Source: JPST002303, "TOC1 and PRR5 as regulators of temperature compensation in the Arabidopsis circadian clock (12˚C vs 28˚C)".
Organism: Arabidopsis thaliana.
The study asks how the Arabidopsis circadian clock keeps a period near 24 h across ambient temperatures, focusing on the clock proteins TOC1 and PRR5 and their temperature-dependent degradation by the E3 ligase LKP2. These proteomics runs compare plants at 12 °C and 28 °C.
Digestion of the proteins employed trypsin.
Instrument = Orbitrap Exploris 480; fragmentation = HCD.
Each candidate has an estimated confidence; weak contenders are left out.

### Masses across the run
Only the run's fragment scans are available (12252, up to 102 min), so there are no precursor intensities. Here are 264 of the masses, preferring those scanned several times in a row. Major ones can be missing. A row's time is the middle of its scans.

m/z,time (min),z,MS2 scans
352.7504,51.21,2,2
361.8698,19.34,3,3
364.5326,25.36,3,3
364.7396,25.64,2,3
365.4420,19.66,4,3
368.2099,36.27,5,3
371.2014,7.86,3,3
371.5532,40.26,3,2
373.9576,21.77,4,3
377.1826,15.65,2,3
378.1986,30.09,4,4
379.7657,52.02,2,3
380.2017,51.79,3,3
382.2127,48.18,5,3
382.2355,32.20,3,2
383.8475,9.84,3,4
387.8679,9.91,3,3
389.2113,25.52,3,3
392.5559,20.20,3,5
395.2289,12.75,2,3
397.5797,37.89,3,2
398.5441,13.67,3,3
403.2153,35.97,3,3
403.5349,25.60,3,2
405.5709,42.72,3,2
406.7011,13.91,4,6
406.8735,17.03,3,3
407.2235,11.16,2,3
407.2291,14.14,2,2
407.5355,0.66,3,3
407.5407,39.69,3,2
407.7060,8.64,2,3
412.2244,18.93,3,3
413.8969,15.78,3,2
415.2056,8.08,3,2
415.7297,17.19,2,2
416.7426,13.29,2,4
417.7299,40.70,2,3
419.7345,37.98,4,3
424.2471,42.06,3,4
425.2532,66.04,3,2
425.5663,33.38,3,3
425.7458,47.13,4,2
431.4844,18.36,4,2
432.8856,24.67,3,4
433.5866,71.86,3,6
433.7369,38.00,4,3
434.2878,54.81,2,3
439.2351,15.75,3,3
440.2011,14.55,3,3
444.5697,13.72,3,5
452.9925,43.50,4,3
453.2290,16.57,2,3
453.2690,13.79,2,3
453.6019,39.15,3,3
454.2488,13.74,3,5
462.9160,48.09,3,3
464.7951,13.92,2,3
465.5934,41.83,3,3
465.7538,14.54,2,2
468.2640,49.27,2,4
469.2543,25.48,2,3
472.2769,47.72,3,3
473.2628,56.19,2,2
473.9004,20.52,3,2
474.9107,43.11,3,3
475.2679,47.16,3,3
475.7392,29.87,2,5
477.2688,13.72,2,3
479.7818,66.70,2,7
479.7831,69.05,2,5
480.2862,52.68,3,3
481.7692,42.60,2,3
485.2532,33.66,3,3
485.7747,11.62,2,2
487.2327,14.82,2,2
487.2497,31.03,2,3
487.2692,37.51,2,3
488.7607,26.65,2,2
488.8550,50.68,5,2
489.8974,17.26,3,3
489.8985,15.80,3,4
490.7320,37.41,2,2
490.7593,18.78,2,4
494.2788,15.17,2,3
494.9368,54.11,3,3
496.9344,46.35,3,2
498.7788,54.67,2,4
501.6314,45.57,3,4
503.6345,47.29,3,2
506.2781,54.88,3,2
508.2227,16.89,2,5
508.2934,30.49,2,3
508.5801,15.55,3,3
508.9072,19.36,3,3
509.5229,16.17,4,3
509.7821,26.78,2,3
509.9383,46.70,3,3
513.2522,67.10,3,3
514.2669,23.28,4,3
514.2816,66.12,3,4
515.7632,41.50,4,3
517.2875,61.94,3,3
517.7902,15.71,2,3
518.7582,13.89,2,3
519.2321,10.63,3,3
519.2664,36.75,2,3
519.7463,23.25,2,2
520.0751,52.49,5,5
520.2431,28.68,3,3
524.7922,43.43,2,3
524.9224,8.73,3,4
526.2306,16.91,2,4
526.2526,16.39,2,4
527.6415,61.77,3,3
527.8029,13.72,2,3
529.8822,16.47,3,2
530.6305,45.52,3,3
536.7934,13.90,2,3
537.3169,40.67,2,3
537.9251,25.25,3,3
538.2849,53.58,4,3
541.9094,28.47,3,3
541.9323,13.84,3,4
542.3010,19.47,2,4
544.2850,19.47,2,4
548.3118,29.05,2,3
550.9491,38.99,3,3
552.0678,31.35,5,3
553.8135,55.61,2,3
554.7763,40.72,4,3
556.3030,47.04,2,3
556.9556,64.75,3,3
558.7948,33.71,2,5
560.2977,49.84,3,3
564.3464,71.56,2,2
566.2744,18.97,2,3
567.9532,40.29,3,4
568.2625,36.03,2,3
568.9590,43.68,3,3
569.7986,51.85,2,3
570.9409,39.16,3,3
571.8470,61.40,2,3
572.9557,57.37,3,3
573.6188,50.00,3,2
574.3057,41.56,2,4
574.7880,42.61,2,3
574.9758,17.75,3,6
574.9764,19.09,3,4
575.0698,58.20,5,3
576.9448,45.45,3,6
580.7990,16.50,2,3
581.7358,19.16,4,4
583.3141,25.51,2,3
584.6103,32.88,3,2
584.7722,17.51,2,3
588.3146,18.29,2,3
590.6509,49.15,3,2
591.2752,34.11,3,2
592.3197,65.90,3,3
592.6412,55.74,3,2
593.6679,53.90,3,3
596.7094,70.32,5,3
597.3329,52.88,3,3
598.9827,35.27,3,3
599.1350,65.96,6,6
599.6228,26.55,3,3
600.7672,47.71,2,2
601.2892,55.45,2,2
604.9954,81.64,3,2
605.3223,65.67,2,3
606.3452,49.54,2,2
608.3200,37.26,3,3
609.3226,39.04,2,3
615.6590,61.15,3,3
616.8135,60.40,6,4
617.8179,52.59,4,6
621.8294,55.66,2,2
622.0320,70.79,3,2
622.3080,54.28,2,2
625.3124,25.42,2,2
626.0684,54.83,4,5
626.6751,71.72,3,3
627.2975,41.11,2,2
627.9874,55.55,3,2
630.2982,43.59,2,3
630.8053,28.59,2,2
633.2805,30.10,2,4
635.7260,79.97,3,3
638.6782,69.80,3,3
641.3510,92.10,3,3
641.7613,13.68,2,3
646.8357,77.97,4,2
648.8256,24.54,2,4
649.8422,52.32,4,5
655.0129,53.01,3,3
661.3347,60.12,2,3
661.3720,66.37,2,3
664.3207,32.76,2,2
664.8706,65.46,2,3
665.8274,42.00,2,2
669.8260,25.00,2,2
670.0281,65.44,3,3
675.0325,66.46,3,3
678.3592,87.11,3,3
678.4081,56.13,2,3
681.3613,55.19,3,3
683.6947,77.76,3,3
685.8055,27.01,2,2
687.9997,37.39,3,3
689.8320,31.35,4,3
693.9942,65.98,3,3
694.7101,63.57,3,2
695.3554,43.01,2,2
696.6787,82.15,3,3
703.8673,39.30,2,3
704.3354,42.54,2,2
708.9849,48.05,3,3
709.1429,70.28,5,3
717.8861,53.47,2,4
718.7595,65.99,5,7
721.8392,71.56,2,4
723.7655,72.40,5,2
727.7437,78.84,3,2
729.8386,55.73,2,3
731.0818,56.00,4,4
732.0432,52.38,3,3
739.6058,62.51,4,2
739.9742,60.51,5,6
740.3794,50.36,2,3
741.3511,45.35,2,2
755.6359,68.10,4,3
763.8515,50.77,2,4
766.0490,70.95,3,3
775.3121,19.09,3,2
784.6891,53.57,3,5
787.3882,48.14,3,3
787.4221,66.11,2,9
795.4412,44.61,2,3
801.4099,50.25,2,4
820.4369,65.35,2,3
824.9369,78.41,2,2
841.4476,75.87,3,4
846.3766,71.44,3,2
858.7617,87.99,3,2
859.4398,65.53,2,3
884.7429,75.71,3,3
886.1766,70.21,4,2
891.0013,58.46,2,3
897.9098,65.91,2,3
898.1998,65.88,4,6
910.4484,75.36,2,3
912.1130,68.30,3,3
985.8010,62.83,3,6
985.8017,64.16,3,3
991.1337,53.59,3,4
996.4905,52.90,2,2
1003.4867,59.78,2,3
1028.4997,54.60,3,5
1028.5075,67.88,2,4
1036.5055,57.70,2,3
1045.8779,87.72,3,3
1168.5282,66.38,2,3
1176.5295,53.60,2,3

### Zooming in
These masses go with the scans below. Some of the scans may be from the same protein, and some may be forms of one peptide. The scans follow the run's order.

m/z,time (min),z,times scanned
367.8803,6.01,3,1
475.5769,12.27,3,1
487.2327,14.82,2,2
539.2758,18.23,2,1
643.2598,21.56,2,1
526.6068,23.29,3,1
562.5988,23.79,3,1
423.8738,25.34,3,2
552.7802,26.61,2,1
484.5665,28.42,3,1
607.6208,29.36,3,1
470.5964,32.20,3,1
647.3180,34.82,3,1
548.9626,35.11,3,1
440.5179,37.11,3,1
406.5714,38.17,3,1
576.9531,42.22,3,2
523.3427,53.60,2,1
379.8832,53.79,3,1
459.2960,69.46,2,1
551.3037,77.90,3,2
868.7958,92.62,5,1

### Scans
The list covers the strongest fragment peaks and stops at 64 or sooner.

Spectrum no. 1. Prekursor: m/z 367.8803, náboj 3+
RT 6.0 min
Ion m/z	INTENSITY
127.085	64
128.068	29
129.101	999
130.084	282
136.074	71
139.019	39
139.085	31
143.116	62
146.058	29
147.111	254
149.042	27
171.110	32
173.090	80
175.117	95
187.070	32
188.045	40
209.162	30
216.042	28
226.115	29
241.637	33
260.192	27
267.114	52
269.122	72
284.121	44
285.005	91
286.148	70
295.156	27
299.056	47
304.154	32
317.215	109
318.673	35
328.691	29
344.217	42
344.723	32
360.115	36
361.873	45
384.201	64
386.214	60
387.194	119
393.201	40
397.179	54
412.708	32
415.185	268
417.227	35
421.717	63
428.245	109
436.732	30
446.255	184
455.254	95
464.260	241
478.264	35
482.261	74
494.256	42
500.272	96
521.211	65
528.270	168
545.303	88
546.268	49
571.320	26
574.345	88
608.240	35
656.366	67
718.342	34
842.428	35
Peak identities:
- y(1) +K, 147.11
- y(2) +I, 260.19
- y(3) +G, 317.22
- y(4) +E, 446.26
- y(5) +K, 574.35
- y(6)(2+) +I, 344.22
- b(2) +ER, 286.15
- b(3) +E, 415.19
- b(4) +I, 528.27
- b(5) +K, 656.37
- b(5)(2+), 328.69
- b(6)(2+) +E, 393.20
- b(7) +G, 842.43
- b(7)(2+), 421.72
- b(8)(2+) +I, 478.26
- y(1)-H2O, 129.10
- y(1)-NH3, 130.08
- y(4)-H2O, 428.25
- b(2)-NH3, 269.12
- b(3)-H2O, 397.18
- b(6)-H2O(2+), 384.20
- b(7)-H2O(2+), 412.71
- a(3), 387.19
- prec-H2O(3+), 361.87
Peptide call: EREIKEGIK - 99%

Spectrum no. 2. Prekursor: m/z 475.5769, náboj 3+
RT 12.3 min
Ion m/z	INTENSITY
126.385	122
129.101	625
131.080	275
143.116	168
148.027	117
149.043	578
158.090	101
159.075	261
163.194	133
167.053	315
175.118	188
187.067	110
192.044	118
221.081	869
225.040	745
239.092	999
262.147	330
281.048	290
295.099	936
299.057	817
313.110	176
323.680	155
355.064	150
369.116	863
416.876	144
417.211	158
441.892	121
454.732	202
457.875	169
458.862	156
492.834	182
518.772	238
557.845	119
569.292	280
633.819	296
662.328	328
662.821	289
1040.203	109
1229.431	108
Peak identities:
- y(1) +R, 175.12
- y(2) +S, 262.15
- y(5)(2+) +RVE, 323.68
- y(7)(2+) +FD, 454.73
- y(8)(2+) +K, 518.77
- y(9)(2+) +T, 569.29
- y(10)(2+) +E, 633.82
- y(11)(2+) +G, 662.33
- b(2) +TG, 159.08
- y(1)-NH3, 158.09
- a(2), 131.08
Peptide call: TGETKFDRVESR - 99%

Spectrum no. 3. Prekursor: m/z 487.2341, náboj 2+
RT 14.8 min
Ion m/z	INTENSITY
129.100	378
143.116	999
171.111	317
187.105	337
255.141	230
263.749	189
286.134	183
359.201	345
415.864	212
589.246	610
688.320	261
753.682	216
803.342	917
Peak identities:
- y(3) +SPR, 359.20
- y(5) +DD, 589.25
- y(6) +V, 688.32
- y(7) +D, 803.34
- b(2) +AV, 171.11
- b(3) +D, 286.13
- y(2)-NH3, 255.14
- a(2), 143.12
Peptide call: AVDVDDSPR - 99%

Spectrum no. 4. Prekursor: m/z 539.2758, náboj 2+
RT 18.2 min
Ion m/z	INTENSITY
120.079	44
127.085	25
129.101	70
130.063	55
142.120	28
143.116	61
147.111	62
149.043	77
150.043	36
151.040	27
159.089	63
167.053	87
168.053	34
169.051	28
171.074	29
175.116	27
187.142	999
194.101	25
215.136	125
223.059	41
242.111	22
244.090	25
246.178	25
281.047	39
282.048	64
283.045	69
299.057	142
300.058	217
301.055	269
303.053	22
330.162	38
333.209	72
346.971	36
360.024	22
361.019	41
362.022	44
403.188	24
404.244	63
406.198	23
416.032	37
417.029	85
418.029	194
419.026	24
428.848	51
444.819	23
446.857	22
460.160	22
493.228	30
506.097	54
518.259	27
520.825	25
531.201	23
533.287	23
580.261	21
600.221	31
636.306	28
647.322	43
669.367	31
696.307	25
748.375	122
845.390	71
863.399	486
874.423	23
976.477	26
Peak identities:
- y(1) +K, 147.11
- y(2) +V, 246.18
- y(3) +S, 333.21
- y(4) +A, 404.24
- y(5) +E, 533.29
- y(6) +N, 647.32
- y(7) +T, 748.38
- y(8) +D, 863.40
- y(9) +L, 976.48
- b(2) +TL, 215.14
- b(3) +D, 330.16
- y(1)-H2O, 129.10
- y(8)-H2O, 845.39
- a(2), 187.14
- internal-NE, 244.09
- internal-DTNE, 460.16
Peptide call: TLDTNEASVK - 99%

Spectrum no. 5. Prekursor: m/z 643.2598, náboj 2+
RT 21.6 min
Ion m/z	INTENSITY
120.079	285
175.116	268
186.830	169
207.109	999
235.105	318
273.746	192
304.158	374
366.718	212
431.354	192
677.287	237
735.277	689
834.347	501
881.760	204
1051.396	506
Peak identities:
- y(1) +R, 175.12
- y(2) +E, 304.16
- y(6), 735.28
- y(7) +V, 834.35
- y(9) +GC[Carbamidomethyl], 1051.40
- b(2) +SF, 235.11
- a(2), 207.11
- Imm-F, 120.08
Peptide call: SFGC[Carbamidomethyl]VNDSDER - 99%

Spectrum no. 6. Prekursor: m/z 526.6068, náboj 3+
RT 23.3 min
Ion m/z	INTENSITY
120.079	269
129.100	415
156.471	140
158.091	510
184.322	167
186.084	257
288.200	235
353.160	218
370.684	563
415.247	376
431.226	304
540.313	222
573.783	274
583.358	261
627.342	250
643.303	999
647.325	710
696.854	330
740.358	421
Peak identities:
- y(2) +LR, 288.20
- y(6)(2+), 415.25
- y(9)(2+) +SDD, 573.78
- y(10)(2+) +F, 647.33
- y(11)(2+) +V, 696.85
- b(2) +NA, 186.08
- a(2), 158.09
- Imm-F, 120.08
Peptide call: NAVFSDDKRQELR - 90%

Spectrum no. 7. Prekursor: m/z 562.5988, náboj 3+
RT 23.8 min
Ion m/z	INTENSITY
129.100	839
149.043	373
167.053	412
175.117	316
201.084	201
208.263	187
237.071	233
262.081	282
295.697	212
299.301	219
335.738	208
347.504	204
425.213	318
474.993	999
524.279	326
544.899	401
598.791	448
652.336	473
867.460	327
Peak identities:
- y(1) +R, 175.12
- y(3) +SY, 425.21
- y(4) +V, 524.28
- y(5) +Q, 652.34
- y(7) +SK, 867.46
- y(10)(2+) +AEE, 598.79
- b(2) +M[Oxidation]N, 262.08
Peptide call: M[Oxidation]NEVAEESKQVSYR - 99%

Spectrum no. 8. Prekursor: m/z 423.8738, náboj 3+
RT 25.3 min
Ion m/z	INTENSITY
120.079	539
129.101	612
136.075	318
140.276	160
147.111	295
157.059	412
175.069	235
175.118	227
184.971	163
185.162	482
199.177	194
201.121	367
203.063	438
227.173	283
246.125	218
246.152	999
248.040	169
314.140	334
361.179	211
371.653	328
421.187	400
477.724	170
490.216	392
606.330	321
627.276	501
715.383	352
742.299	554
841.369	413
Peak identities:
- y(1) +R, 175.12
- y(2) +A, 246.15
- y(3) +D, 361.18
- y(4) +E, 490.22
- y(5) +H, 627.28
- y(5)(2+), 314.14
- y(6) +D, 742.30
- y(6)(2+), 371.65
- y(7) +V, 841.37
- y(7)(2+), 421.19
- y(8)(2+) +L, 477.72
- b(2) +SD, 203.06
- a(2), 175.07
- internal-IL-CO, 199.18
- internal-IL, 227.17
Peptide call: SDILVDHEDAR - 99%

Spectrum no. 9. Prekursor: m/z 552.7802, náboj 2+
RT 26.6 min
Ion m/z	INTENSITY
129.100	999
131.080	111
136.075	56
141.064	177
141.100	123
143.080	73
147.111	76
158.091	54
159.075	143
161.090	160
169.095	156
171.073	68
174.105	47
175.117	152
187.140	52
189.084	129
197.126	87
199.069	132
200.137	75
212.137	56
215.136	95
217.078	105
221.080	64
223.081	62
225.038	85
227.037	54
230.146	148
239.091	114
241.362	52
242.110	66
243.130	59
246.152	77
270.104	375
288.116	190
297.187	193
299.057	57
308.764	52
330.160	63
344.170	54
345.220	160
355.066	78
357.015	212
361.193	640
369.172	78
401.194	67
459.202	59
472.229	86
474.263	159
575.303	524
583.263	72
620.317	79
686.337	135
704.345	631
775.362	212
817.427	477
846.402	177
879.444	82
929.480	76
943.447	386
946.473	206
Peak identities:
- y(1) +R, 175.12
- y(2) +A, 246.15
- y(3) +V, 345.22
- y(4) +E, 474.26
- y(5) +T, 575.30
- y(6) +E, 704.35
- y(7) +L, 817.43
- y(8) +E, 946.47
- b(2) +AS, 159.08
- b(3) +E, 288.12
- b(4) +L, 401.19
- y(1)-NH3, 158.09
- y(6)-H2O, 686.34
- y(6)-NH3(2+), 344.17
- b(2)-H2O, 141.06
- b(3)-H2O, 270.10
- a(2), 131.08
- internal-SEL, 330.16
- internal-SELE, 459.20
Peptide call: ASELETEVAR - 99%

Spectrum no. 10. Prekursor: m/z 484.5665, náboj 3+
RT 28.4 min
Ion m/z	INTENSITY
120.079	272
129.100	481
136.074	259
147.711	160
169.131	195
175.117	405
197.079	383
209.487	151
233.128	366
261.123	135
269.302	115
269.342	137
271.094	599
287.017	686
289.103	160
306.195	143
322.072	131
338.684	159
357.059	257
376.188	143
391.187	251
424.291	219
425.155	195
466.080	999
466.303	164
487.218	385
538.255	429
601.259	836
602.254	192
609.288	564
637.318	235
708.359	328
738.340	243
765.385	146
Peak identities:
- y(1) +R, 175.12
- y(3) +SE, 391.19
- y(4) +F, 538.26
- y(5) +A, 609.29
- y(6) +E, 738.34
- b(4), 487.22
- b(5) +N, 601.26
- Imm-F, 120.08
Peptide call: RSDQNLEAFSER - 99%

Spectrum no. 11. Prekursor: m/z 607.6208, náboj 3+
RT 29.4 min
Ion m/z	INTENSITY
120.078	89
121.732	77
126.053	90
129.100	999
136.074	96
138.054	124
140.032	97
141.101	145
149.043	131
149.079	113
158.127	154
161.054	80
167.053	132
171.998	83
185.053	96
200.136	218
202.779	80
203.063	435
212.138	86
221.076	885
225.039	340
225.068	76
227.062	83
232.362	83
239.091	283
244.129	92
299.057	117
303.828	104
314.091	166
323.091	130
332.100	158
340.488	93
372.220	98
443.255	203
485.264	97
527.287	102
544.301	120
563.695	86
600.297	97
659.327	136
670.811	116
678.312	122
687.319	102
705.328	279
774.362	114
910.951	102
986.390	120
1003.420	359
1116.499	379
Peak identities:
- y(2) +DS, 221.08
- y(6), 705.33
- b(4), 372.22
- b(5) +A, 443.26
- b(6) +T, 544.30
- b(7) +D, 659.33
- b(8) +D, 774.36
- b(10) +ND, 1003.42
- b(11) +I, 1116.50
- y(2)-H2O, 203.06
- y(3)-H2O, 332.10
- y(6)-H2O, 687.32
- b(2)-H2O, 212.14
- b(10)-NH3, 986.39
- b(13)-H2O(2+), 670.81
- internal-KNIE, 485.26
Peptide call: KTAAATDDNDIKNIEDS - 99%

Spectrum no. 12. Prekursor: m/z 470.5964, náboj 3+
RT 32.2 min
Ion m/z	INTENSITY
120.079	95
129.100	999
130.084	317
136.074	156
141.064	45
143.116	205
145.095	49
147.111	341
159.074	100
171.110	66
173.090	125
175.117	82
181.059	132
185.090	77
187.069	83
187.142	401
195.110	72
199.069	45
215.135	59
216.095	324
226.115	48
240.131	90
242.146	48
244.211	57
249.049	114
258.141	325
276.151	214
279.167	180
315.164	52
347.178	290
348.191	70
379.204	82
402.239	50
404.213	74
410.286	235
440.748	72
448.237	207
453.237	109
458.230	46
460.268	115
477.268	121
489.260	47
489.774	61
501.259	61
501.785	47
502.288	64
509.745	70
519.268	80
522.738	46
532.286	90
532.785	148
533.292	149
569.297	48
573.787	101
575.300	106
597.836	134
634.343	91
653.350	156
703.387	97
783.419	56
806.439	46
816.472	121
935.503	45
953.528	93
Peak identities:
- y(1) +K, 147.11
- y(2) +E, 276.15
- y(4) +AI, 460.27
- y(5) +D, 575.30
- y(6) +K, 703.39
- y(7) +L, 816.47
- y(8) +H, 953.53
- y(8)(2+), 477.27
- y(10)(2+) +IQ, 597.84
- b(2) +SQ, 216.10
- y(1)-H2O, 129.10
- y(1)-NH3, 130.08
- y(2)-H2O, 258.14
- y(9)-H2O(2+), 532.29
- y(9)-NH3(2+), 532.79
- y(11)-NH3(2+), 653.35
- b(2)-NH3, 199.07
- internal-KDA, 315.16
- internal-IQH, 379.20
Peptide call: SQIQHLKDAIEK - 99%

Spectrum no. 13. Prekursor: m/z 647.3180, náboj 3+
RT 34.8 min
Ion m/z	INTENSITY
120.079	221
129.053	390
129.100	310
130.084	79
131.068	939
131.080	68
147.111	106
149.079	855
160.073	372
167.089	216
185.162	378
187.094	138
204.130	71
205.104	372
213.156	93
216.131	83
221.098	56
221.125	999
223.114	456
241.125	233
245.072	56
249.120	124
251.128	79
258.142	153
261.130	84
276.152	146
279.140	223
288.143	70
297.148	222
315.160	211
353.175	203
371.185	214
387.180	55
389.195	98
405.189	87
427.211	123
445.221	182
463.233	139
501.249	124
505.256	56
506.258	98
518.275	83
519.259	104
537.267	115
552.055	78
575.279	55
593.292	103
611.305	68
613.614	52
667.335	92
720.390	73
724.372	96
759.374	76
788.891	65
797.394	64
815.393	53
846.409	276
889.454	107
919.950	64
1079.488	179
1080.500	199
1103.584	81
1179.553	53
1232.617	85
Peak identities:
- y(1) +K, 147.11
- y(2) +E, 276.15
- y(3) +E, 405.19
- y(4) +I, 518.28
- y(7) +NKE, 889.45
- y(7)(2+), 445.22
- y(9) +TI, 1103.58
- y(10) +E, 1232.62
- y(12)(2+) +SK, 724.37
- y(13)(2+) +E, 788.89
- y(14)(2+) +D, 846.41
- y(15)(2+) +F, 919.95
- b(2) +TF, 249.12
- y(1)-H2O, 129.10
- y(1)-NH3, 130.08
- y(2)-H2O, 258.14
- y(3)-H2O, 387.18
- y(4)-NH3, 501.25
- y(4)-NH3(2+), 251.13
- y(5)-H2O(2+), 315.16
- b(13)-H2O(2+), 759.37
- a(2), 221.13
- Imm-F, 120.08
Peptide call: TFDESKETINKEIEEK - 99%

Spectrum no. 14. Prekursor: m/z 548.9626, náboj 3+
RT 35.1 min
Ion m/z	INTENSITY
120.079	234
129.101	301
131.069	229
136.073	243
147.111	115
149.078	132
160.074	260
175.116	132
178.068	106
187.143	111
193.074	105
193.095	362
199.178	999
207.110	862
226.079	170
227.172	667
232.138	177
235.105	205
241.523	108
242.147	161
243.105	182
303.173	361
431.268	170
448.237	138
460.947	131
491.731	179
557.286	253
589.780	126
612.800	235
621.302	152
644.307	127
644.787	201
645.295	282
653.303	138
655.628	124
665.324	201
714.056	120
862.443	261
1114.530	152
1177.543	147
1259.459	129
Peak identities:
- y(1) +R, 175.12
- y(2) +G, 232.14
- y(3) +A, 303.17
- y(4) +K, 431.27
- y(10), 1177.54
- y(11)(2+) +Q, 653.30
- b(2) +LL, 227.17
- y(11)-CH4SO(2+), 621.30
- y(11)-NH3(2+), 644.79
- a(2), 199.18
Peptide call: LLIQNQDEM[Oxidation]LKAGR - 50%; else LLIQNQDEM[Oxidation]IKAGR - 50%

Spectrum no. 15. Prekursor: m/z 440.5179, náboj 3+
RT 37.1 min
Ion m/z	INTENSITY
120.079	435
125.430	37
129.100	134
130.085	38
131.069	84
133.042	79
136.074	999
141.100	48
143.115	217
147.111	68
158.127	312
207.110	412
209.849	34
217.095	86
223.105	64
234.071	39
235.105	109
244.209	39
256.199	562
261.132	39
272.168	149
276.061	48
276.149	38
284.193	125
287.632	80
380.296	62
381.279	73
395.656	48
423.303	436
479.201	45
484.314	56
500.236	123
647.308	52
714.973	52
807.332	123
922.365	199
Peak identities:
- y(1) +K, 147.11
- y(2) +E, 276.15
- y(3)(2+) +H, 207.11
- y(4) +S, 500.24
- y(5) +F, 647.31
- y(6) +C[Carbamidomethyl], 807.33
- y(7) +D, 922.37
- y(1)-H2O, 129.10
- y(1)-NH3, 130.09
- y(6)-NH3(2+), 395.66
- a(2), 223.11
- internal-SF-H2O, 217.10
- internal-SF, 235.11
- internal-DC[Carbamidomethyl], 276.06
- Imm-F, 120.08
- Imm-C(cam), 133.04
- Imm-Y, 136.07
Peptide call: YSFDC[Carbamidomethyl]FSHEK - 99%

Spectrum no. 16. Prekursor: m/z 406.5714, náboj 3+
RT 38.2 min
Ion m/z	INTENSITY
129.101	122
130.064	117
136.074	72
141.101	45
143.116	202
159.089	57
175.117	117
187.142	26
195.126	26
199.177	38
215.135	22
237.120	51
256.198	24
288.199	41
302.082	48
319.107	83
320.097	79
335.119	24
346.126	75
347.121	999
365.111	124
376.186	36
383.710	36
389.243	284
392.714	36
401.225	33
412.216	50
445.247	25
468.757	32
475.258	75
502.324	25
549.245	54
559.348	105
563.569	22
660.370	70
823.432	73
Peak identities:
- y(1) +R, 175.12
- y(2) +L, 288.20
- y(3) +T, 389.24
- y(3)(2+), 195.13
- y(4) +L, 502.32
- y(5) +G, 559.35
- b(2)(2+) +KK, 129.10
- Imm-W, 159.09
Peptide call: KKWTDGLTLR - 99%

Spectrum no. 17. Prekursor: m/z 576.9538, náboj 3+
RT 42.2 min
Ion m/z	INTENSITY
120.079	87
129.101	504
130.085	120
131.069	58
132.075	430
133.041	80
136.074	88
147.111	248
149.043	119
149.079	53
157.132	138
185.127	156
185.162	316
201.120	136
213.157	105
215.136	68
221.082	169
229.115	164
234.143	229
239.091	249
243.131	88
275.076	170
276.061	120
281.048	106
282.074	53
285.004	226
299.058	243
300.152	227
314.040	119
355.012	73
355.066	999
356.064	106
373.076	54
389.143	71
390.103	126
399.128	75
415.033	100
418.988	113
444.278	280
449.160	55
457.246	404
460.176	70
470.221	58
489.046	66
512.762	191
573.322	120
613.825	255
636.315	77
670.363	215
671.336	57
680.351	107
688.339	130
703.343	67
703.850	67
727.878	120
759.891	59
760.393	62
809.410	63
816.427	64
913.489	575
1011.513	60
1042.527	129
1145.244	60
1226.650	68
Peak identities:
- y(1) +K, 147.11
- y(2) +S, 234.14
- y(4) +PL, 444.28
- y(5) +E, 573.32
- y(6) +D, 688.34
- y(7) +K, 816.43
- y(8) +P, 913.49
- y(8)(2+), 457.25
- y(9) +E, 1042.53
- y(11) +AL, 1226.65
- y(11)(2+), 613.83
- y(12)(2+) +L, 670.36
- y(13)(2+) +D, 727.88
- b(2) +NC[Carbamidomethyl], 275.08
- b(3) +D, 390.10
- y(1)-H2O, 129.10
- y(1)-NH3, 130.09
- y(9)-H2O(2+), 512.76
- b(3)-NH3, 373.08
- internal-DLA, 300.15
- internal-C[Carbamidomethyl]DL, 389.14
- internal-EPKD, 470.22
- internal-PKDEPL, 680.35
- Imm-C(cam), 133.04
Peptide call: NC[Carbamidomethyl]DLALEPKDEPLSK - 99%

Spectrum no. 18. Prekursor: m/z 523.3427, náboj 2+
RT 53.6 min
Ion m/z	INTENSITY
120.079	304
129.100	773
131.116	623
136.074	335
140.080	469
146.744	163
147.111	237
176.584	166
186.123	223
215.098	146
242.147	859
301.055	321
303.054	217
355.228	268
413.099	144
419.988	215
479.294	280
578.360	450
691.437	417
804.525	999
Peak identities:
- y(1) +K, 147.11
- y(4) +FGK, 479.29
- y(5) +V, 578.36
- y(6) +I, 691.44
- y(7) +L, 804.53
- b(2) +LQ, 242.15
- b(3) +L, 355.23
- y(1)-H2O, 129.10
- internal-GK, 186.12
- Imm-F, 120.08
Peptide call: LQLIVFGKK - 99%

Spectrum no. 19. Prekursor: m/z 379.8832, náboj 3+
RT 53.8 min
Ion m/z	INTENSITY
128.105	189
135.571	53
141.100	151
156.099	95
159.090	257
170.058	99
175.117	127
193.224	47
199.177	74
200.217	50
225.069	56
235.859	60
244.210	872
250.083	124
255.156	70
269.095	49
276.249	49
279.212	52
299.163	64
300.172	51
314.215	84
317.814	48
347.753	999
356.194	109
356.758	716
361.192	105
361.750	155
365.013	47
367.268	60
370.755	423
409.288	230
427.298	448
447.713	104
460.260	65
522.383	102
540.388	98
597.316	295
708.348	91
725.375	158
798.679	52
Peak identities:
- y(1) +R, 175.12
- y(2) +W, 361.19
- y(3) +V, 460.26
- y(4) +H, 597.32
- y(4)(2+), 299.16
- y(5) +Q, 725.38
- y(5)-NH3, 708.35
- y(6)-NH3(2+), 447.71
- a(2), 199.18
- Imm-W, 159.09
Peptide call: ILWQHVWR - 99%

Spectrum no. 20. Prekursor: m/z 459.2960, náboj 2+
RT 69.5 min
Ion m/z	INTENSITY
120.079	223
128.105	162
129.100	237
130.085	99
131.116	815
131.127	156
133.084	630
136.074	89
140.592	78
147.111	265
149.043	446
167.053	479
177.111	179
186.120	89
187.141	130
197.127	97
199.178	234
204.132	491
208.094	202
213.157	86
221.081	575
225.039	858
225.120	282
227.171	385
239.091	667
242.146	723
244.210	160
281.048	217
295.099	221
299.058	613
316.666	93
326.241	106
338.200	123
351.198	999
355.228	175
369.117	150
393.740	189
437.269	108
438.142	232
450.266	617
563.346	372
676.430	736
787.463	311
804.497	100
Against scan 18, this peptide measures about 128.09 Da lighter. Shared peaks include that scan's b(2), b(3) and y(1). Shifted by that mass: that scan's y(4) to 351.20 (y(3) here), y(5) to 450.27 (y(4) here), y(6) to 563.35 (y(5) here), y(7) to 676.43 (y(6) here).
Peak identities:
- y(1) +K, 147.11
- y(2) +G, 204.13
- y(3) +F, 351.20
- y(4) +V, 450.27
- y(5) +I, 563.35
- y(6) +L, 676.43
- b(2) +LQ, 242.15
- b(3) +L, 355.23
- y(1)-H2O, 129.10
- y(1)-NH3, 130.09
- y(2)-H2O, 186.12
- y(7)-NH3, 787.46
- b(2)-NH3, 225.12
- b(3)-NH3, 338.20
- internal-LIV, 326.24
- Imm-F, 120.08
Peptide call: LQLIVFGK - 99%

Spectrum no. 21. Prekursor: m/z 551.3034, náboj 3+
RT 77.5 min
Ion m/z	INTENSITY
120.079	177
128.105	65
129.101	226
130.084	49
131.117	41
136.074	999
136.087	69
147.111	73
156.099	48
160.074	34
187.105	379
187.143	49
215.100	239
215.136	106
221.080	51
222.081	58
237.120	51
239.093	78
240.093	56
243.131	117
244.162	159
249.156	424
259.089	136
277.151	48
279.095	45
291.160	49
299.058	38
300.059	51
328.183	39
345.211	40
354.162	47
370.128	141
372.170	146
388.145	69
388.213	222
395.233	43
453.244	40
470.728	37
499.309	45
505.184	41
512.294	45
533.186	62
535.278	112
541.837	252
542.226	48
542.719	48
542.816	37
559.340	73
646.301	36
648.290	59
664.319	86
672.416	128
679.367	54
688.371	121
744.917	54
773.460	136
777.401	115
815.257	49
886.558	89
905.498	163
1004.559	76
Peak identities:
- y(1) +K, 147.11
- y(3) +GS, 291.16
- y(4) +P, 388.21
- y(5) +F, 535.28
- y(6) +E, 664.32
- y(7) +I, 777.40
- y(8) +K, 905.50
- y(8)(2+), 453.24
- y(9) +V, 1004.56
- y(10)(2+) +L, 559.34
- y(12)(2+) +EE, 688.37
- y(13)(2+) +L, 744.92
- b(2) +YL, 277.15
- y(1)-H2O, 129.10
- y(1)-NH3, 130.08
- y(6)-H2O, 646.30
- y(12)-H2O(2+), 679.37
- a(2), 249.16
- internal-LE-CO, 215.14
- internal-LE, 243.13
- internal-EE, 259.09
- internal-LEE-H2O, 354.16
- internal-LEE, 372.17
- Imm-F, 120.08
- Imm-Y, 136.07
Peptide call: YLEELVKIEFPGSK - 99%

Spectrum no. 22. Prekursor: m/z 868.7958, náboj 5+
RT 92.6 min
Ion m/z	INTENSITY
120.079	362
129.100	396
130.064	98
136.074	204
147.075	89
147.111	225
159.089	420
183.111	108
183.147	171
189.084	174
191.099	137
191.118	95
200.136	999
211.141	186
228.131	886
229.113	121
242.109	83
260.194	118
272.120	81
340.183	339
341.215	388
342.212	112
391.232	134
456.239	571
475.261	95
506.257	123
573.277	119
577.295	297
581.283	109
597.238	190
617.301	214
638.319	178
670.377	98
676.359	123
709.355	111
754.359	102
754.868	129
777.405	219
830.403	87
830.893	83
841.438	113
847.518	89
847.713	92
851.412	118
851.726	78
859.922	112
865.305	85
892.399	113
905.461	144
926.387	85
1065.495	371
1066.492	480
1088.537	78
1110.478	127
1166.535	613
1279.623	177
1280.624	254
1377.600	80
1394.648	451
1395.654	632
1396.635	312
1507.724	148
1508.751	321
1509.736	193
Peak identities: none
Peptide call: no confident match

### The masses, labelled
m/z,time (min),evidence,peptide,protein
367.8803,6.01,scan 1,EREIKEGIK,RPL29
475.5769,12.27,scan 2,TGETKFDRVESR,APRR7
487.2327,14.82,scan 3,AVDVDDSPR,APRR7
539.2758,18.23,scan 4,TLDTNEASVK,APRR7
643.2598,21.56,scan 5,SFGC[Carbamidomethyl]VNDSDER,T18B22.90
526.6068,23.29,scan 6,NAVFSDDKRQELR,T18B22.90
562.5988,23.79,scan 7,M[Oxidation]NEVAEESKQVSYR,HSP70-7
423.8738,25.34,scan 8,SDILVDHEDAR,T18B22.90
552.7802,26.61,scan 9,ASELETEVAR,PMD2
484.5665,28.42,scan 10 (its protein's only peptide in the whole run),RSDQNLEAFSER,SPA1 (rests on one peptide)
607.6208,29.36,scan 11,KTAAATDDNDIKNIEDS,APRR7
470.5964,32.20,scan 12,SQIQHLKDAIEK,Ribosomal protein L7Ae/L30e/S12e/Gadd45 family protein (F4JRD3)
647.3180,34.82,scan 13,TFDESKETINKEIEEK,PCAP1
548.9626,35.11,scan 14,LLIQNQDEM[Oxidation]LKAGR (I or L uncertain),AAC1 (or a close relative)
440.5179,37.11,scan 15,YSFDC[Carbamidomethyl]FSHEK,ALDH3F1
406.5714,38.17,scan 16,KKWTDGLTLR,RPN11
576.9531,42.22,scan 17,NC[Carbamidomethyl]DLALEPKDEPLSK,APRR7
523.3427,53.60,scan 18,LQLIVFGKK,AAC1 (or a close relative)
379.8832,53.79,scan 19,ILWQHVWR,APRR7
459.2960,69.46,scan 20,LQLIVFGK,AAC1 (or a close relative)
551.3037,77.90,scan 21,YLEELVKIEFPGSK,PCAP1
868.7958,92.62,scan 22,unknown,-

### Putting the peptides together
- Scans 2, 3, 4, 11, 17 and 19: 6 peptides of Two-component response regulator-like APRR7 (APRR7, Q93WK5). These scans cover residues 19-30, 191-198, 264-272, 331-345, 414-423 and 711-727 of its 727 residues.
- Scans 5, 6 and 8: 3 peptides of Uncharacterized protein T18B22.90 (T18B22.90, Q9M1N5). These scans cover residues 214-224, 448-460 and 701-711 of its 1176 residues.
- Scans 13 and 21: 2 peptides of Plasma membrane-associated cation-binding protein 1 (PCAP1, Q96262). These scans cover residues 32-47 and 88-101 of its 225 residues.
- Scans 14, 18 and 20: 3 peptides of ADP,ATP carrier protein 1, mitochondrial (AAC1, P31167). These scans cover residues 106-119 and 367-375 of its 381 residues. Each could also come from a close relative.